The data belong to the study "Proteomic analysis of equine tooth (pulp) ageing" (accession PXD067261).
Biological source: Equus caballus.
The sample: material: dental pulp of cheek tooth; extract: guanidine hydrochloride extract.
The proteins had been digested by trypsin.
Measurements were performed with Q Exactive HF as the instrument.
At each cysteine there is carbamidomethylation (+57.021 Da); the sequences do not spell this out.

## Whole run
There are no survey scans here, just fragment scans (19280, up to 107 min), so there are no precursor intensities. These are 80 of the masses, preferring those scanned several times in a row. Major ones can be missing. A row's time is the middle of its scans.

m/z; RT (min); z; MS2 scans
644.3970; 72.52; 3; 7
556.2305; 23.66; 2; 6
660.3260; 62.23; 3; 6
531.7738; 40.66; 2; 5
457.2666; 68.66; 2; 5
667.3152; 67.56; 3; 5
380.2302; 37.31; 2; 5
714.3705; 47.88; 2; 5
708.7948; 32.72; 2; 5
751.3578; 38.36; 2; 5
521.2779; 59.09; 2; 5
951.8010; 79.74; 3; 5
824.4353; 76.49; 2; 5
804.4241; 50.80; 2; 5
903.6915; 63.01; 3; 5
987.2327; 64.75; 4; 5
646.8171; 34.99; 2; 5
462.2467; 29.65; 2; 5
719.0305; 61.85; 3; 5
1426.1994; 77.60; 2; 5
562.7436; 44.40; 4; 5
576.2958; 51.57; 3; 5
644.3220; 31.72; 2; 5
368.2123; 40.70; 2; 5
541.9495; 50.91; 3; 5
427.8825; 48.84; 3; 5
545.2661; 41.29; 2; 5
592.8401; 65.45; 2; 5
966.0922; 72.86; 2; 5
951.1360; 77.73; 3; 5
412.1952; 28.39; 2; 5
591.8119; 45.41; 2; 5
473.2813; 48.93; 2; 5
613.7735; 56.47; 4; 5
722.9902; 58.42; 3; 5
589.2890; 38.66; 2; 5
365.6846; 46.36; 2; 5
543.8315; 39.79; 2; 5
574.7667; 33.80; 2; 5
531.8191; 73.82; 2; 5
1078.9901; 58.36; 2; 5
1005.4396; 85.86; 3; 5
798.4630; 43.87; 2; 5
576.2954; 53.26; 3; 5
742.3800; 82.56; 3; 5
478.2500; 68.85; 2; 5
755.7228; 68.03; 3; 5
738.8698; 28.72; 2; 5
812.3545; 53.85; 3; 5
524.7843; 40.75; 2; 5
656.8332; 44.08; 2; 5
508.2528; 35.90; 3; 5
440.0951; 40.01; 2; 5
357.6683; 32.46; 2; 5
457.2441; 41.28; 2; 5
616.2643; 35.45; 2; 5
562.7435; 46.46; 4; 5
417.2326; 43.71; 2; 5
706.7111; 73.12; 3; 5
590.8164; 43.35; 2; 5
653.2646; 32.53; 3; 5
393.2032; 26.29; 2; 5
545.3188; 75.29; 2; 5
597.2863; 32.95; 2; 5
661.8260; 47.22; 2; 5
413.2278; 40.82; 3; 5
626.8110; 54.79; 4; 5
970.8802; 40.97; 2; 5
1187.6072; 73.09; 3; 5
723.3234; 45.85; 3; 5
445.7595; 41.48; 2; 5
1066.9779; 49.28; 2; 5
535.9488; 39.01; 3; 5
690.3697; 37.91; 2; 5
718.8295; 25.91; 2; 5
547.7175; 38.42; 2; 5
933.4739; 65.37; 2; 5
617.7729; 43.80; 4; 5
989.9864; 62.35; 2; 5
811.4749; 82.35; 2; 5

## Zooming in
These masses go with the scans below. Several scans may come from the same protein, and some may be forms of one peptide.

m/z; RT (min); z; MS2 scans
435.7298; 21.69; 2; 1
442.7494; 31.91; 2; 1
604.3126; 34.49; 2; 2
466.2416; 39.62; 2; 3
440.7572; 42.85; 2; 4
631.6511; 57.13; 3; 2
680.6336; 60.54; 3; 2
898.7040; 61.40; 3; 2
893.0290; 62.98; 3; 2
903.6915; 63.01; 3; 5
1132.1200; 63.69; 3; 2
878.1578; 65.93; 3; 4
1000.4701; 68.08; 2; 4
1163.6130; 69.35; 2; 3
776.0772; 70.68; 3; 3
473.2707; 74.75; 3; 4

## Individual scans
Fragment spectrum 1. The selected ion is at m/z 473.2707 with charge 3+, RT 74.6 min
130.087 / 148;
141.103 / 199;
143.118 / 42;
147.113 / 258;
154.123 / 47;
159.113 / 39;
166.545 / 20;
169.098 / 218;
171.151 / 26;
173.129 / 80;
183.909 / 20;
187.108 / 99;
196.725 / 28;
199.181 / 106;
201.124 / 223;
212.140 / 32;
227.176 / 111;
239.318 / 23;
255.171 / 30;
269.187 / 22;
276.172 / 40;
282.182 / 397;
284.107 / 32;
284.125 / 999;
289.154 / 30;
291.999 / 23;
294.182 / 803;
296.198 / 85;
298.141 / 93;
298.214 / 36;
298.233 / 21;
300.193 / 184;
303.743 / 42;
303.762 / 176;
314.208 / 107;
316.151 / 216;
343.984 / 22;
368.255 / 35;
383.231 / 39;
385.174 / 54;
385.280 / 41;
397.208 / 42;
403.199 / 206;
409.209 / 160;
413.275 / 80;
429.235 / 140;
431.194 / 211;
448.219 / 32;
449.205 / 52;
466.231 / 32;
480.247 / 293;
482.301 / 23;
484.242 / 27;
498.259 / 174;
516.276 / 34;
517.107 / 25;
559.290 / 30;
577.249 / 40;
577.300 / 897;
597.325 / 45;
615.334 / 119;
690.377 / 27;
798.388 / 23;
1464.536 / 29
Sequence: VSLLSDLLPADFK
P(correct): 99%
Source protein: Fibrinogen alpha chain (FGA, A0A3Q2HTG2)
Explained peaks:
130.087: y(1)-NH3
147.113: y(1)
159.113: a(2)
169.098: b(2)-H2O
173.129: int. SL-CO
187.108: b(2)
199.181: int. LL-CO
201.124: int. SL
227.176: int. LL
276.172: y(2)-H2O
282.182: b(3)-H2O
284.125: int. PAD
289.154: y(5)++
294.182: y(2)
296.198: int. SLL-H2O
298.141: int. LSD-H2O
300.193: b(3)
314.208: int. SLL
316.151: int. LSD
385.280: a(4)
397.208: int. LPAD
409.209: y(3)
413.275: b(4)
429.235: int. LLSD
431.194: int. PADF
480.247: y(4)
482.301: b(5)-H2O
559.290: y(5)-H2O
577.300: y(5)
597.325: b(6)-H2O
615.334: b(6)
690.377: y(6)

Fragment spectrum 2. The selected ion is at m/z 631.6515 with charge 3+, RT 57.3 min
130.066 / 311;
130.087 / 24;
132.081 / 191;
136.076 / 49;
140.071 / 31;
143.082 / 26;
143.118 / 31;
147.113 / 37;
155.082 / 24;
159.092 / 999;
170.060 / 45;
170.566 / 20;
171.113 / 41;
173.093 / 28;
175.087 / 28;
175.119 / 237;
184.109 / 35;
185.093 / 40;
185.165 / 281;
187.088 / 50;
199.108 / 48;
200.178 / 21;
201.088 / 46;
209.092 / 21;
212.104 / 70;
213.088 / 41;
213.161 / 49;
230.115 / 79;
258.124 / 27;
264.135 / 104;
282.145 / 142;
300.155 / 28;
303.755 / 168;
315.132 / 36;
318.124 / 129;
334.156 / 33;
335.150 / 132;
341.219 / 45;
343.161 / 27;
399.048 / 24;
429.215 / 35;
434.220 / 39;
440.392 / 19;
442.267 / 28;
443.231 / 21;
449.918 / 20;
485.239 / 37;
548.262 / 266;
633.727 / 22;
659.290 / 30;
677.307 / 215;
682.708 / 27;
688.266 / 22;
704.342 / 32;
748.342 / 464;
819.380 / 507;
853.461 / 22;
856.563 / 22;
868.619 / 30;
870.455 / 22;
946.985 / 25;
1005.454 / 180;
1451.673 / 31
Sequence: LVQTPTTFWAAENVCR
P(correct): 99%
Source protein: C-type lectin domain-containing protein (LOC100147109, A0A3Q2I1Y5)
Explained peaks:
143.082: int. AA
159.092: imm(W)
171.113: int. TP-CO
173.093: int. AE-CO
175.119: y(1)
185.165: a(2)
199.108: int. TP
201.088: int. AE
212.104: int. QT-H2O
213.161: b(2)
230.115: int. QT
258.124: int. WA
282.145: int. TPT-H2O
300.155: int. TPT
315.132: int. AEN
318.124: y(2)-NH3
334.156: int. FW
335.150: y(2)
341.219: b(3)
343.161: int. ENV
434.220: y(3)
442.267: b(4)
548.262: y(4)
659.290: y(5)-H2O
677.307: y(5)
704.342: int. PTTFWA
748.342: y(6)
819.380: y(7)
1005.454: y(8)
1451.673: y(12)

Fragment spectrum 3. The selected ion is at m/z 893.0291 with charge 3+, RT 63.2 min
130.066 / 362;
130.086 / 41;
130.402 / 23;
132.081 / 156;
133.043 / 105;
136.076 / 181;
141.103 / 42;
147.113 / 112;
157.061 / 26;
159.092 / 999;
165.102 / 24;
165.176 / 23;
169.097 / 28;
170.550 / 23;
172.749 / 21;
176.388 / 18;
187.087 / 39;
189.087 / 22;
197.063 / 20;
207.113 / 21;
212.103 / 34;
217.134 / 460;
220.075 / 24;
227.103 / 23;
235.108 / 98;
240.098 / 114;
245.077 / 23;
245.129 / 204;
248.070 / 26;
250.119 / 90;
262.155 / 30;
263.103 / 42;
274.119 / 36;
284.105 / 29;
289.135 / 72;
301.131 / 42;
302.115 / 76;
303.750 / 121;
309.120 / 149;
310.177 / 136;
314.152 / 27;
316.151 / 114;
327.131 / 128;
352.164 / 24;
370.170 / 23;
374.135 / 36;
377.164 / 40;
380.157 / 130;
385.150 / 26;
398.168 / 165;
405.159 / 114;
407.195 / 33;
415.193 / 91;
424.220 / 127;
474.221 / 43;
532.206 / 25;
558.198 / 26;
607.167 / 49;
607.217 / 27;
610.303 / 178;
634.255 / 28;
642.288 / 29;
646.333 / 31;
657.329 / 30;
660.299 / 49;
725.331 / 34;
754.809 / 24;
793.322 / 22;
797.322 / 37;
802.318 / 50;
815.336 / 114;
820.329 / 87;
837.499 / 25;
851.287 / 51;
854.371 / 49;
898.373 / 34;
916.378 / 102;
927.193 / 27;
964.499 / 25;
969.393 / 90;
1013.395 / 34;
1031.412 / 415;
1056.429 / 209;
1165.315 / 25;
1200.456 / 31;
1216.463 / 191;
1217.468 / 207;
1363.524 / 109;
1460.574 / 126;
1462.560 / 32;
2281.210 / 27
Sequence: [-17.0265]-QQSACKETDWPFCSDEDWNYK
P(correct): 99%
Source protein: Fibrinogen alpha chain (FGA, A0A3Q2HTG2)
Explained peaks:
130.086: y(1)-NH3
133.043: imm(C(cam))
136.076: imm(Y)
147.113: y(1)
159.092: imm(W)
212.103: a(2)
217.134: int. PF-CO
220.075: int. CS-CO
240.098: b(2)
245.077: int. DE
245.129: int. PF
248.070: int. CS
274.119: int. DW-CO
289.135: int. CK
301.131: int. WN
302.115: int. DW
309.120: b(3)-H2O
310.177: y(2)
327.131: b(3)
370.170: a(4)
380.157: b(4)-H2O
398.168: b(4)
405.159: int. PFC
407.195: y(3)-NH3
424.220: y(3)
474.221: int. KETD
532.206: int. ETDW
558.198: b(5)
607.217: int. PFCSD
610.303: y(4)
725.331: y(5)
797.322: b(7)-H2O
802.318: b(13)-H2O++
815.336: b(7)
854.371: y(6)
898.373: b(8)-H2O
916.378: b(8)
969.393: y(7)
1013.395: b(9)-H2O
1031.412: b(9)
1056.429: y(8)
1200.456: b(10)-NH3
1216.463: y(9)
1217.468: y(9) isotope
1363.524: y(10)
1460.574: y(11)

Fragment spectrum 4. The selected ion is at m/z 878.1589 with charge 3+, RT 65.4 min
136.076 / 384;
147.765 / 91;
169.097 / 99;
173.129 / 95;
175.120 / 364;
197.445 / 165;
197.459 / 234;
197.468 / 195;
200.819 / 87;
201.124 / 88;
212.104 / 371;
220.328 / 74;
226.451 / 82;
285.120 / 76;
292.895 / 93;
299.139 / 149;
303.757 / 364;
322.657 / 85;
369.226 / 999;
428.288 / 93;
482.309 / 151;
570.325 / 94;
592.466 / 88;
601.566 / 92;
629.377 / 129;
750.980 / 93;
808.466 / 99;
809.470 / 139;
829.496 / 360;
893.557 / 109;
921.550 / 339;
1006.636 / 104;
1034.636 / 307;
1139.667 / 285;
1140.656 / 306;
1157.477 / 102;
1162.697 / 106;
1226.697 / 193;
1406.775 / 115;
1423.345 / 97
Sequence: VEVRPQVLIQDESPNVTVFIPPR
P(correct): 99%
Source protein: Ig mu chain C region (IGHM, A0A3Q2H908)
Explained peaks:
175.120: y(1)
201.124: a(2)
212.104: int. PN
369.226: y(3)
482.309: y(4)
570.325: y(10)++
629.377: y(5)
808.466: b(7)
829.496: y(7)
893.557: a(8)
921.550: b(8)
1034.636: b(9)
1139.667: y(10)
1162.697: b(10)
1226.697: y(11)
1406.775: b(12)

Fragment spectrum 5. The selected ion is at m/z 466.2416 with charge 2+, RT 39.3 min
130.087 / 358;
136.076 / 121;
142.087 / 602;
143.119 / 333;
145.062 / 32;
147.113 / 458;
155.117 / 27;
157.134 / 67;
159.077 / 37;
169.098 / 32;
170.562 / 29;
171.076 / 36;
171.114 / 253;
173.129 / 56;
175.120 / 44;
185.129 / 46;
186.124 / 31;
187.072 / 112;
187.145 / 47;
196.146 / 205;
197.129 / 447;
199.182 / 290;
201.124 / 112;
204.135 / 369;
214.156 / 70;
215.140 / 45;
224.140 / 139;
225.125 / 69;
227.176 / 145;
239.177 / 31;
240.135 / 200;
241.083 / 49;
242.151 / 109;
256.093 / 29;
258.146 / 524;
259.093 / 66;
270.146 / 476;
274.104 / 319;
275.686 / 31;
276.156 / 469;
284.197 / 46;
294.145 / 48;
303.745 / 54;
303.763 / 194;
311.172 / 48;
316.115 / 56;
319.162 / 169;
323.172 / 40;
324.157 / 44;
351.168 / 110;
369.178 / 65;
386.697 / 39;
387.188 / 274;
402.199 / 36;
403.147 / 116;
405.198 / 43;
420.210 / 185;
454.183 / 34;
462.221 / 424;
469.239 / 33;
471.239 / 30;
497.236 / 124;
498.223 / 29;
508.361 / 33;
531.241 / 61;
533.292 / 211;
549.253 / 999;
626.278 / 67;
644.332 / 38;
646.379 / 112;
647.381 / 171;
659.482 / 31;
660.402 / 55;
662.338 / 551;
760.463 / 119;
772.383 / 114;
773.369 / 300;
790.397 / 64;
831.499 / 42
Sequence: [+42.0106]-VQLSGEEK
P(correct): 99%
Source protein: Hemoglobin subunit beta (HBB, P02062) (or a close relative)
Explained peaks:
130.087: y(1)-NH3
142.087: b(1)
145.062: int. SG
147.113: y(1)
159.077: int. GE-CO
173.129: int. LS-CO
187.072: int. GE
201.124: int. LS
241.083: int. EE-H2O
242.151: a(2)
256.093: int. SGE-H2O
258.146: y(2)-H2O
259.093: int. EE
270.146: b(2)
274.104: int. SGE
276.156: y(2)
316.115: int. GEE
386.697: y(7)-H2O++
387.188: y(3)-H2O
403.147: int. SGEE
405.198: y(3)
462.221: y(4)
531.241: y(5)-H2O
549.253: y(5)
644.332: y(6)-H2O
662.338: y(6)
772.383: y(7)-H2O
773.369: y(7)-NH3
790.397: y(7)

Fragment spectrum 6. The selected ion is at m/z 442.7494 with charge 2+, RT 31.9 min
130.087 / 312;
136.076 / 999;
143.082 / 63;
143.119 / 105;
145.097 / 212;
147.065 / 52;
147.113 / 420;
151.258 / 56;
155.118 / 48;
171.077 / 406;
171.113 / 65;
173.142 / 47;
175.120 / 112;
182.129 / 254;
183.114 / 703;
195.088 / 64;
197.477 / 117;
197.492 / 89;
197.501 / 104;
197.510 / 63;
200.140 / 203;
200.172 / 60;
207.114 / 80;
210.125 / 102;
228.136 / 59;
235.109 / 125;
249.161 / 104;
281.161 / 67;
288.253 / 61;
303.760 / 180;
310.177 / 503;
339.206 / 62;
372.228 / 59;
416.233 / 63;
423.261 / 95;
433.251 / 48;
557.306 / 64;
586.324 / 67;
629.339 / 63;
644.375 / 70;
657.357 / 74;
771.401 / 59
Sequence: QVAYIYK
P(correct): 85%
Source protein: Adenylyl cyclase-associated protein (A0A9L0R5P4)
Explained peaks:
130.087: y(1)-NH3
136.076: imm(Y)
143.119: int. VA-CO
147.113: y(1)
171.113: int. VA
200.140: a(2)
207.114: int. AY-CO
210.125: b(2)-H2O
228.136: b(2)
235.109: int. AY
281.161: b(3)-H2O
310.177: y(2)
423.261: y(3)
557.306: b(5)-H2O
586.324: y(4)
657.357: y(5)

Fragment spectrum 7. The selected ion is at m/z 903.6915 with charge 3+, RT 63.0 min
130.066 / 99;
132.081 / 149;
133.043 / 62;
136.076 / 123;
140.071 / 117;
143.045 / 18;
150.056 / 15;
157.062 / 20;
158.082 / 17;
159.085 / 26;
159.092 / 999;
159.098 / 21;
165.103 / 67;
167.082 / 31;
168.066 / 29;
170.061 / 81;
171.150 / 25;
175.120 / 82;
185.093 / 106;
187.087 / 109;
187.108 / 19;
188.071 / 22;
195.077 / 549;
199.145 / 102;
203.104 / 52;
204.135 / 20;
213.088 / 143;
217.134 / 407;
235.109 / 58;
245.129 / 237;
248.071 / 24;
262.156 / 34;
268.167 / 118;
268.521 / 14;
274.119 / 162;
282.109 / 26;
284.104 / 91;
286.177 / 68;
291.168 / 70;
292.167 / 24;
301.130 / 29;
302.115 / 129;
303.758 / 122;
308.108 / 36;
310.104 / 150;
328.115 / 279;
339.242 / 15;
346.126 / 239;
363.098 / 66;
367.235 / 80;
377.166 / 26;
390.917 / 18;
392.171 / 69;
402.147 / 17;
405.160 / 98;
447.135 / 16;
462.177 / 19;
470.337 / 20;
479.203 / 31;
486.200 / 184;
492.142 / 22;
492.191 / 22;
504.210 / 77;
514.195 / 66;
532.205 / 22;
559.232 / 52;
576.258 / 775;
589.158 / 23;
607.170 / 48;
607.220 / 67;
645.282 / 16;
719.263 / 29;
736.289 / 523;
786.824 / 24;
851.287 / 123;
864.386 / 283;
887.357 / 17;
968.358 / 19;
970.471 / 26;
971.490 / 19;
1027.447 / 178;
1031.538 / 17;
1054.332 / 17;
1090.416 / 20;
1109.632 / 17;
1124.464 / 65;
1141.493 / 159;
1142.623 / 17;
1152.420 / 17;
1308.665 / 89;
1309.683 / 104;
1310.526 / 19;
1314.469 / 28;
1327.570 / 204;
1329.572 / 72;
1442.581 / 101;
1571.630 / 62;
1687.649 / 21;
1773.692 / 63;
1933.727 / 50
Sequence: ETDWPFCSDEDWNYKCPSGCR
P(correct): 99%
Source protein: Fibrinogen alpha chain (FGA, A0A3Q2HTG2)
Explained peaks:
133.043: imm(C(cam))
136.076: imm(Y)
159.092: imm(W)
167.082: int. PS-H2O
175.120: y(1)
185.093: int. PS
203.104: a(2)
213.088: b(2)-H2O
217.134: int. PF-CO
245.129: int. PF
248.071: int. CS
274.119: int. DW-CO
292.167: int. YK
301.130: int. WN
302.115: int. DW
308.108: int. FC
328.115: b(3)-H2O
346.126: b(3)
363.098: int. CSD
392.171: y(3)
402.147: int. CPSG
405.160: int. PFC
447.135: int. SDED
462.177: y(4)-NH3
479.203: y(4)
492.142: int. CSDE
492.191: int. PFCS
504.210: a(4)
514.195: b(4)-H2O
532.205: b(4)
559.232: y(5)-NH3
576.258: y(5)
607.220: int. PFCSD
719.263: y(6)-NH3
736.289: y(6)
864.386: y(7)
887.357: y(14)++
1027.447: y(8)
1124.464: y(9)-NH3
1141.493: y(9)
1327.570: y(10)
1442.581: y(11)
1571.630: y(12)
1773.692: y(14)
1933.727: y(15)

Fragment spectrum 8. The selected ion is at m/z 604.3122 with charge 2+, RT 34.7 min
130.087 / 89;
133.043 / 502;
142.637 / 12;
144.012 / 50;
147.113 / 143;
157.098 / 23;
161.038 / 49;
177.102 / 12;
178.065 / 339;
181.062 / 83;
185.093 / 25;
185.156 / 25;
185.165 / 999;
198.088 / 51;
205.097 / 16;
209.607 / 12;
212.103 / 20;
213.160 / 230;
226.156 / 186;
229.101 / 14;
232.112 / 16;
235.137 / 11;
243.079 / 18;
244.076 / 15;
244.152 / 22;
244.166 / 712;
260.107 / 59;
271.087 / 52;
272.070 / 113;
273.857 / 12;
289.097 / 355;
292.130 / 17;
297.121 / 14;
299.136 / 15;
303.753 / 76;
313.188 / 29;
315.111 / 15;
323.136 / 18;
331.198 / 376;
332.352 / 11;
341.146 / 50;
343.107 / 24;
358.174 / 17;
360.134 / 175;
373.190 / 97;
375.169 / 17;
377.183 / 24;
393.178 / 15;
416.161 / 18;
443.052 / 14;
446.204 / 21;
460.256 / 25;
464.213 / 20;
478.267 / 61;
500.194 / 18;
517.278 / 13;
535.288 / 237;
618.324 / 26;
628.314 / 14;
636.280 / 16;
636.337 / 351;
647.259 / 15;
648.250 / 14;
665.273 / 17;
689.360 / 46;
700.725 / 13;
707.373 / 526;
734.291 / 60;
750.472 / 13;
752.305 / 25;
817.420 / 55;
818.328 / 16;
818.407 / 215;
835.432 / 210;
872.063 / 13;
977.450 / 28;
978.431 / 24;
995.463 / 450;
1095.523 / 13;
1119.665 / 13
Sequence: LVCQATGFSPK
P(correct): 99%
Source protein: Ig mu chain C region (IGHM, A0A3Q2H908)
Explained peaks:
130.087: y(1)-NH3
133.043: imm(C(cam))
147.113: y(1)
157.098: int. SP-CO
177.102: int. GF-CO
185.093: int. SP
185.165: a(2)
205.097: int. GF
213.160: b(2)
226.156: y(2)-H2O
232.112: int. VC-CO
244.166: y(2)
260.107: int. VC
289.097: int. CQ
292.130: int. GFS
313.188: y(3)-H2O
331.198: y(3)
358.174: int. QATG
360.134: int. CQA
373.190: b(3)
377.183: int. ATGF
393.178: int. TGFS
460.256: y(4)-H2O
478.267: y(4)
517.278: y(5)-H2O
535.288: y(5)
618.324: y(6)-H2O
636.337: y(6)
689.360: y(7)-H2O
707.373: y(7)
817.420: y(8)-H2O
818.407: y(8)-NH3
835.432: y(8)
977.450: y(9)-H2O
978.431: y(9)-NH3
995.463: y(9)

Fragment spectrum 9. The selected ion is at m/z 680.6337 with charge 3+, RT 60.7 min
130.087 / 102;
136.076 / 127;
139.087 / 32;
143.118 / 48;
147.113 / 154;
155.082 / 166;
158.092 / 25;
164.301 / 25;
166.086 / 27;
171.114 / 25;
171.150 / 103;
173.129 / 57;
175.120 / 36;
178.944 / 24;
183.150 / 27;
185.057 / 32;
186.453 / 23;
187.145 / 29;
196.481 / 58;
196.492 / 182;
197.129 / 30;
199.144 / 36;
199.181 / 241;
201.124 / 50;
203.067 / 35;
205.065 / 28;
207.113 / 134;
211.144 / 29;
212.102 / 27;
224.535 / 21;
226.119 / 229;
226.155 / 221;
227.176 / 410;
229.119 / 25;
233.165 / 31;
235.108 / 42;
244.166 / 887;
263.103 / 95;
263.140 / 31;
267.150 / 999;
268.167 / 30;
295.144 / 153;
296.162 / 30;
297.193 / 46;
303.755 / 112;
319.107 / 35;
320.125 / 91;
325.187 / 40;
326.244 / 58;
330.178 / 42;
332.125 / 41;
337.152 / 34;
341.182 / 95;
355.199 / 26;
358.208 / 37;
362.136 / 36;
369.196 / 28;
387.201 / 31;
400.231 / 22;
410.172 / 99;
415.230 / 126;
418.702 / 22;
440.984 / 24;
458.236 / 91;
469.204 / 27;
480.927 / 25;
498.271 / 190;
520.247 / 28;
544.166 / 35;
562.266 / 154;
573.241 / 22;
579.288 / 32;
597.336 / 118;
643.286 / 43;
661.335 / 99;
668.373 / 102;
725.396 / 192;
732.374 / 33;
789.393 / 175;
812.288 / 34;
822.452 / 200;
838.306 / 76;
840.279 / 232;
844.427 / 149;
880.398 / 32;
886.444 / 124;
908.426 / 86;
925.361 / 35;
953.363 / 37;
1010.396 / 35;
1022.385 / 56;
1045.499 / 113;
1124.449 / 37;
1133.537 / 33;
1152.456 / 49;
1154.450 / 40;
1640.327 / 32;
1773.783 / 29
Sequence: FFDSFGDLSNPGAVM[+15.9949]GNPK with an aluminium ion in place of three protons (+23.958 Da) (unlocalised)
P(correct): 90%
Source protein: Hemoglobin subunit beta (HBB, P02062) (or a close relative)
Explained peaks:
130.087: y(1)-NH3
143.118: int. AV-CO
147.113: y(1)
155.082: int. PG
171.114: int. AV
173.129: int. LS-CO
185.057: int. DS-H2O
201.124: int. LS
203.067: int. DS
205.065: int. M[+15.9949]G
207.113: int. SF-CO
212.102: int. NP
226.119: int. PGA
226.155: y(2)-H2O
235.108: int. SF
244.166: y(2)
263.103: int. FD
267.150: a(2)
295.144: b(2)
319.107: int. M[+15.9949]GN
325.187: int. PGAV
341.182: y(3)-NH3
358.208: y(3)
410.172: b(3)
415.230: y(4)
498.271: y(5)-CH4SO
562.266: y(5)
597.336: y(6)-CH4SO
661.335: y(6)
668.373: y(7)-CH4SO
725.396: y(8)-CH4SO
732.374: y(7)
789.393: y(8)
812.288: a(7)
822.452: y(9)-CH4SO
840.279: b(7)
886.444: y(9)
953.363: b(8)
1022.385: b(9)-H2O

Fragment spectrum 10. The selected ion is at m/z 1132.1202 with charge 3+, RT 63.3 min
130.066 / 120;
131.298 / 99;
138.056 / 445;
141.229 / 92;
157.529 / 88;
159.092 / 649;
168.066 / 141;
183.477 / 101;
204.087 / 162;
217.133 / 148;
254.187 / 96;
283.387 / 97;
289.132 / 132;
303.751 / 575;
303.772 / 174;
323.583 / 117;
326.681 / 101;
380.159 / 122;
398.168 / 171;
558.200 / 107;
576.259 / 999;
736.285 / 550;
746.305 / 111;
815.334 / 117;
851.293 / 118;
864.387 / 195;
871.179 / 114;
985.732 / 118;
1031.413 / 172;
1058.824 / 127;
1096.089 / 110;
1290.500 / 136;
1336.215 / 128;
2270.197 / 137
Compared with scan 3, the neutral mass is about 717.27 Da heavier. Shared peaks include scan 3's b(4), b(5), b(7) and b(9). Shifted by that mass: that scan's y(1) to 864.387 (y(7) here).
Sequence: [-17.0265]-QQSACKETDWPFCSDEDWNYKCPSGCR
P(correct): 90%
Source protein: Fibrinogen alpha chain (FGA, A0A3Q2HTG2)
Explained peaks:
159.092: imm(W)
289.132: int. CK
380.159: b(4)-H2O
398.168: b(4)
558.200: b(5)
576.259: y(5)
736.285: y(6)
815.334: b(7)
864.387: y(7)
1031.413: b(9)
1290.500: y(20)++

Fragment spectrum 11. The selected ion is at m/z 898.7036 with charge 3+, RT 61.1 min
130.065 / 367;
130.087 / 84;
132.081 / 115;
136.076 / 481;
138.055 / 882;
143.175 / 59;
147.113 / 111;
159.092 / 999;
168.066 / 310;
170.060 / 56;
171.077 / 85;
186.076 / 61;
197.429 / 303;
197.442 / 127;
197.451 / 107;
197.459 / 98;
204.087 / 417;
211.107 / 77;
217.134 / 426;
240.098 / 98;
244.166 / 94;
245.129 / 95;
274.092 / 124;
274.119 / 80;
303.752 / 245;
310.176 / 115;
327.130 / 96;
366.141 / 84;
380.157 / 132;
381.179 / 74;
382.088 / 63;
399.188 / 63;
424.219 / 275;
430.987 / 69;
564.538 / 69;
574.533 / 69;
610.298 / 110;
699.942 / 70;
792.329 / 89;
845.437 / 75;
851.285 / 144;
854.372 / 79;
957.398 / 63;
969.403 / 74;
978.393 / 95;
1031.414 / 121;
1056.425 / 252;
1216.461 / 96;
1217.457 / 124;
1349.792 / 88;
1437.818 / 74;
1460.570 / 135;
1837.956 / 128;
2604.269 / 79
Relative to scan 3, this peptide measures about 17.02 Da heavier. The peaks in common include that scan's y(2), y(3), y(4), y(6), y(7), y(8), y(9) and y(11).
Sequence: QQSACKETDWPFCSDEDWNYK
P(correct): 90%
Source protein: Fibrinogen alpha chain (FGA, A0A3Q2HTG2)
Explained peaks:
130.087: y(1)-NH3
136.076: imm(Y)
147.113: y(1)
159.092: imm(W)
240.098: b(2)-NH3
310.176: y(2)
327.130: b(3)-NH3
424.219: y(3)
610.298: y(4)
854.372: y(6)
969.403: y(7)
1031.414: b(9)-NH3
1056.425: y(8)
1216.461: y(9)
1217.457: y(9) isotope
1460.570: y(11)

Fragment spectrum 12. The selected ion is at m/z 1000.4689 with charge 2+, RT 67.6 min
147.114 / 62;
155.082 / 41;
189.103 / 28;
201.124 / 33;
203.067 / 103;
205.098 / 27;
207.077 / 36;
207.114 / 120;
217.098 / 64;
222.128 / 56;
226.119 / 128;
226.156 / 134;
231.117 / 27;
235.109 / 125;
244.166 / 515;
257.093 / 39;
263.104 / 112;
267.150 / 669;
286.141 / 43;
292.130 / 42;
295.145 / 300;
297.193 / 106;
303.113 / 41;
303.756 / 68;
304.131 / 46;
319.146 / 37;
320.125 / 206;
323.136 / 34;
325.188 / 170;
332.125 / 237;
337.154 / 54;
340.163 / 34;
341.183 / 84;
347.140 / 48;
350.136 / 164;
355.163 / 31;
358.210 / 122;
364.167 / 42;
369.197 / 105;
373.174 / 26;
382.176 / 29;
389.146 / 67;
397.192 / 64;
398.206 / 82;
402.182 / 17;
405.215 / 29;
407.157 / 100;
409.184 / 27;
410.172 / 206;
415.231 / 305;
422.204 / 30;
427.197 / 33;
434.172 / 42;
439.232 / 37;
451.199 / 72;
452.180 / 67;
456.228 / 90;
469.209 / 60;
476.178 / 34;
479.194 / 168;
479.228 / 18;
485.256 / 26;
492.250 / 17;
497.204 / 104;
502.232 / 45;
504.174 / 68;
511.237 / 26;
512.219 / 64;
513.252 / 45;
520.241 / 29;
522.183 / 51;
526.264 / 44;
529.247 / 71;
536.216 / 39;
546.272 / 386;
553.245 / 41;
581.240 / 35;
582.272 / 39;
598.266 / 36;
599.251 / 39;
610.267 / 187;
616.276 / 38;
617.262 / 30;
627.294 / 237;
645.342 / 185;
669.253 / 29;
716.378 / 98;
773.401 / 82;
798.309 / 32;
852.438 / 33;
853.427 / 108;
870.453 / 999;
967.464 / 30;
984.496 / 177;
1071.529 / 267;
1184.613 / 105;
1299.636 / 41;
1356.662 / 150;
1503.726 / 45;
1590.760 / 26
Relative to scan 9, the neutral mass is about 39.96 Da lighter. Recurring here: that scan's b(2), b(3), y(1), y(2), y(3) and y(4).
Sequence: FFDSFGDLSNPGAVMGNPK
P(correct): 99%
Source protein: Hemoglobin subunit beta (HBB, P02062) (or a close relative)
Explained peaks:
147.114: y(1)
155.082: int. PG
201.124: int. LS
203.067: int. DS
205.098: int. FG
207.114: int. SF-CO
217.098: int. SF-H2O
226.119: int. PGA
226.156: y(2)-H2O
231.117: int. VM
235.109: int. SF
244.166: y(2)
263.104: int. FD
267.150: a(2)
286.141: int. GDL
292.130: int. SFG
295.145: b(2)
303.113: int. MGN
320.125: int. FGD
325.188: int. PGAV
332.125: int. FDS-H2O
340.163: int. NPGA
341.183: y(3)-NH3
350.136: int. FDS
358.210: y(3)
373.174: int. GDLS
382.176: a(3)
398.206: y(4)-NH3
402.182: int. VMGN
407.157: int. DSFG
410.172: b(3)
415.231: y(4)
456.228: int. PGAVM
469.209: a(4)
479.194: b(4)-H2O
497.204: b(4)
513.252: int. PGAVMG
529.247: y(5)-NH3
546.272: y(5)
645.342: y(6)
716.378: y(7)
773.401: y(8)
798.309: b(7)-H2O
853.427: y(9)-NH3
870.453: y(9)
967.464: y(10)-NH3
984.496: y(10)
1071.529: y(11)
1184.613: y(12)
1299.636: y(13)
1356.662: y(14)
1503.726: y(15)
1590.760: y(16)

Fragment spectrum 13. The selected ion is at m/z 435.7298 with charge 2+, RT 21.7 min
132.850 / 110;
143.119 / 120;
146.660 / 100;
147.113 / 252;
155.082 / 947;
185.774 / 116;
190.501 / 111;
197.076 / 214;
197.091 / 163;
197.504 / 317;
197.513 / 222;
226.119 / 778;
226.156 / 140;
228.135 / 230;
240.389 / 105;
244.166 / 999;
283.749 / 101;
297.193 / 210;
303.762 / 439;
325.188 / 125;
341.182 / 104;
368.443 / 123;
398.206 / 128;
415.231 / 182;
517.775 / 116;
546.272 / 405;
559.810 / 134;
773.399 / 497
Against scan 12, this peptide measures about 1129.48 Da lighter. Recurring here: scan 12's y(1), y(2), y(4), y(5) and y(8).
Sequence: PGAVMGNPK
P(correct): 99%
Source protein: Hemoglobin subunit beta (HBB, P02062) (or a close relative)
Explained peaks:
147.113: y(1)
155.082: b(2)
226.119: b(3)
226.156: y(2)-H2O
228.135: int. GAV
244.166: y(2)
297.193: a(4)
325.188: b(4)
341.182: y(3)-NH3
398.206: y(4)-NH3
415.231: y(4)
546.272: y(5)
773.399: y(8)

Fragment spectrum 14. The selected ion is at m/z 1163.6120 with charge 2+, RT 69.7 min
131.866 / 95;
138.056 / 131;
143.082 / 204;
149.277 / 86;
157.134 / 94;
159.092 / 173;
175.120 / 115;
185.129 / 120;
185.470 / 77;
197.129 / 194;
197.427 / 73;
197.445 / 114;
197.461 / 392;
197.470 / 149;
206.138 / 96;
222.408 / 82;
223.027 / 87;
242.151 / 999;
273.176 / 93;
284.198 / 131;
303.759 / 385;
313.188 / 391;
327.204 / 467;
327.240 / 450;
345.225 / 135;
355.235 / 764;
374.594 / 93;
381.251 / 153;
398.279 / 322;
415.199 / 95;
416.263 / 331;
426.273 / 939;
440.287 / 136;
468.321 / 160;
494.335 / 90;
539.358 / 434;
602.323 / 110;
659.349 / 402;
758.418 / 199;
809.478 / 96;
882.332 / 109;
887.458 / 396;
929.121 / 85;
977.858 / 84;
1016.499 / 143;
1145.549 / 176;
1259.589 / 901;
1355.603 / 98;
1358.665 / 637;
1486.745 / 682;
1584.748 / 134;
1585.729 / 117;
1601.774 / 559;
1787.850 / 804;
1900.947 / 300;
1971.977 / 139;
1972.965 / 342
Sequence: AAVLALWDKVNEEEVGGEALGR
P(correct): 99%
Source protein: Hemoglobin subunit beta (HBB, P02062) (or a close relative)
Explained peaks:
143.082: b(2)
157.134: int. LA-CO
159.092: imm(W)
175.120: y(1)
185.129: int. LA
242.151: b(3)
284.198: int. AVL
327.240: a(4)
345.225: y(3)
355.235: b(4)
398.279: a(5)
415.199: int. LWD
416.263: y(4)
426.273: b(5)
539.358: b(6)
602.323: y(6)
659.349: y(7)
758.418: y(8)
887.458: y(9)
1016.499: y(10)
1145.549: y(11)
1259.589: y(12)
1358.665: y(13)
1486.745: y(14)
1584.748: y(15)-NH3
1601.774: y(15)
1787.850: y(16)
1900.947: y(17)
1971.977: y(18)

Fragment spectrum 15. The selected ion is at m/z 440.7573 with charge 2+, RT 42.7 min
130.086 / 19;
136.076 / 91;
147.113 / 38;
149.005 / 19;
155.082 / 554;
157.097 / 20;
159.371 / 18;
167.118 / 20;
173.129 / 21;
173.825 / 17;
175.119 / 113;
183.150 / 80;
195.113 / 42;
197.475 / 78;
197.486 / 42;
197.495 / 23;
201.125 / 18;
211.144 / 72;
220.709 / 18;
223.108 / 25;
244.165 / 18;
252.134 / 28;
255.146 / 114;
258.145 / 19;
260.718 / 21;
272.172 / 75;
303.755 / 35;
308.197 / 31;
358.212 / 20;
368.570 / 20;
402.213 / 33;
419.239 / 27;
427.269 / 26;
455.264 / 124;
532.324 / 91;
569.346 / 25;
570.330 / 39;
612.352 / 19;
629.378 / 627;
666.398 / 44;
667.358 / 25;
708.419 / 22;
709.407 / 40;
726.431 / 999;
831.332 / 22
Sequence: GPPPLFPR
P(correct): 99%
Source protein: Fetuin B (FETUB, F6RRV1)
Explained peaks:
155.082: b(2)
167.118: int. PP-CO
175.119: y(1)
183.150: int. PL-CO
195.113: int. PP
211.144: int. PL
252.134: b(3)
255.146: y(2)-NH3
272.172: y(2)
308.197: int. PPL
358.212: int. PLF
402.213: y(3)-NH3
419.239: y(3)
455.264: int. PPLF
532.324: y(4)
612.352: y(5)-NH3
629.378: y(5)
709.407: y(6)-NH3
726.431: y(6)

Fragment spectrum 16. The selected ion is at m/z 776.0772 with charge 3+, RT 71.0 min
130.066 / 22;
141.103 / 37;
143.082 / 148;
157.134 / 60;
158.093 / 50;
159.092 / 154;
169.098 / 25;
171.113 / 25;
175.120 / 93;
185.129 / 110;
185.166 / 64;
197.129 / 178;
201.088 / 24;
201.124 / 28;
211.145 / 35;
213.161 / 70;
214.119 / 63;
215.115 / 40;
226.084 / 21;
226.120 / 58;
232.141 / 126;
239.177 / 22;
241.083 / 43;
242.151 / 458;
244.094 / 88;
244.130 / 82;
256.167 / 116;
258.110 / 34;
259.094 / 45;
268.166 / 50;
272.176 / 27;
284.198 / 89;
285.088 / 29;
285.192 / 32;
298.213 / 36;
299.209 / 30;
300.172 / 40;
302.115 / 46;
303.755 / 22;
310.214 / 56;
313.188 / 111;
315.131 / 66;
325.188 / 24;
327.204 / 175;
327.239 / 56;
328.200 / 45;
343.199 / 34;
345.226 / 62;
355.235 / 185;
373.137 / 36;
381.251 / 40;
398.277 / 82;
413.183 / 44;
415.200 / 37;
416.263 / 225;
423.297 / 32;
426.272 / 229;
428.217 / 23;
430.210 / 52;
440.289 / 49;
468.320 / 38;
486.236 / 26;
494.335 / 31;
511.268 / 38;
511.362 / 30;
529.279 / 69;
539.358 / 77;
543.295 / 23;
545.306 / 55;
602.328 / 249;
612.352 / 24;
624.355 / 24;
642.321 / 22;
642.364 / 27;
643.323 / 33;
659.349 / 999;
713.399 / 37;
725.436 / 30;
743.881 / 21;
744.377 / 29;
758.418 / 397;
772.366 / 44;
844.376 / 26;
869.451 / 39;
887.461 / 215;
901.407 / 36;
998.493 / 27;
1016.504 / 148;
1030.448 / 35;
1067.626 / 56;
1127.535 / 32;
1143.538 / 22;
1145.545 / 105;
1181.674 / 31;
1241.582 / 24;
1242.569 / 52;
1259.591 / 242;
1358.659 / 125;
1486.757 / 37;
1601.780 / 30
The same neutral mass as scan 14, in a different charge state. Shared peaks include that scan's y(8), y(9), y(10), y(11), y(12), y(13), y(14) and y(15).
Sequence: AAVLALWDKVNEEEVGGEALGR
P(correct): 99%
Source protein: Hemoglobin subunit beta (HBB, P02062) (or a close relative)
Explained peaks:
143.082: b(2)
157.134: int. LA-CO
158.093: y(1)-NH3
159.092: imm(W)
171.113: int. AV
175.120: y(1)
185.129: int. LA
185.166: int. VL-CO
201.088: int. EA
213.161: int. VL
214.119: int. VN
215.115: y(2)-NH3
226.084: int. NE-H2O
232.141: y(2)
241.083: int. EE-H2O
242.151: b(3)
244.094: int. NE
244.130: int. DK
258.110: int. GEA
259.094: int. EE
272.176: int. LW-CO
284.198: int. AVL
298.213: int. LAL
300.172: int. LW
302.115: int. WD
315.131: int. GGEA
327.239: a(4)
328.200: y(3)-NH3
343.199: int. DKV
345.226: y(3)
355.235: b(4)
373.137: int. NEE
398.277: a(5)
415.200: int. LWD
416.263: y(4)
426.272: b(5)
430.210: int. WDK
486.236: int. ALWD
511.362: a(6)
529.279: int. WDKV
539.358: b(6)
543.295: int. LWDK
545.306: y(5)
602.328: y(6)
642.321: y(7)-NH3
659.349: y(7)
725.436: b(7)
743.881: y(14)++
744.377: y(14)++ isotope
758.418: y(8)
869.451: y(9)-H2O
887.461: y(9)
998.493: y(10)-H2O
1016.504: y(10)
1067.626: b(10)
1127.535: y(11)-H2O
1145.545: y(11)
1181.674: b(11)
1241.582: y(12)-H2O
1242.569: y(12)-NH3
1259.591: y(12)
1358.659: y(13)
1486.757: y(14)
1601.780: y(15)

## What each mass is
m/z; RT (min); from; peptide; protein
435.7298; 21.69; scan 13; PGAVMGNPK; HBB (or a close relative)
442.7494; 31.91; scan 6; QVAYIYK; Adenylyl cyclase-associated protein (A0A9L0R5P4)
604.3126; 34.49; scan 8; LVCQATGFSPK; IGHM
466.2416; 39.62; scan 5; [+42.0106]-VQLSGEEK; HBB (or a close relative)
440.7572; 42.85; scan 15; GPPPLFPR; FETUB
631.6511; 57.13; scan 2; LVQTPTTFWAAENVCR; C-type lectin domain-containing protein (A0A3Q2I1Y5)
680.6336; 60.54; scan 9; FFDSFGDLSNPGAVM[+15.9949]GNPK and an aluminium ion in place of three protons (+23.958 Da), position not fixed by the fragments; HBB (or a close relative)
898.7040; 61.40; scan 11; QQSACKETDWPFCSDEDWNYK; FGA
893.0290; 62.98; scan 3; [-17.0265]-QQSACKETDWPFCSDEDWNYK; FGA
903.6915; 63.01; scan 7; ETDWPFCSDEDWNYKCPSGCR; FGA
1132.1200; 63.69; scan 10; [-17.0265]-QQSACKETDWPFCSDEDWNYKCPSGCR; FGA
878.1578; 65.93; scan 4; VEVRPQVLIQDESPNVTVFIPPR; IGHM
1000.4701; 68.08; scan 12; FFDSFGDLSNPGAVMGNPK; HBB (or a close relative)
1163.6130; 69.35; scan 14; AAVLALWDKVNEEEVGGEALGR; HBB (or a close relative)
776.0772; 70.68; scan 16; AAVLALWDKVNEEEVGGEALGR; HBB (or a close relative)
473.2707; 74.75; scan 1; VSLLSDLLPADFK; FGA

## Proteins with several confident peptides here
- Scans 1, 3, 7, 10 and 11: 4 peptides of Fibrinogen alpha chain (FGA, A0A3Q2HTG2). These scans cover residues 40-66 and 223-235 of its 733 residues.
- Scans 4 and 8: 2 peptides of Ig mu chain C region (IGHM, A0A3Q2H908). These scans cover residues 224-246 and 259-269 of its 601 residues.
- Scans 5, 9, 12, 13, 14 and 16: 4 peptides of Hemoglobin subunit beta (HBB, P02062). These scans cover residues 1-30 and 41-59 of its 146 residues.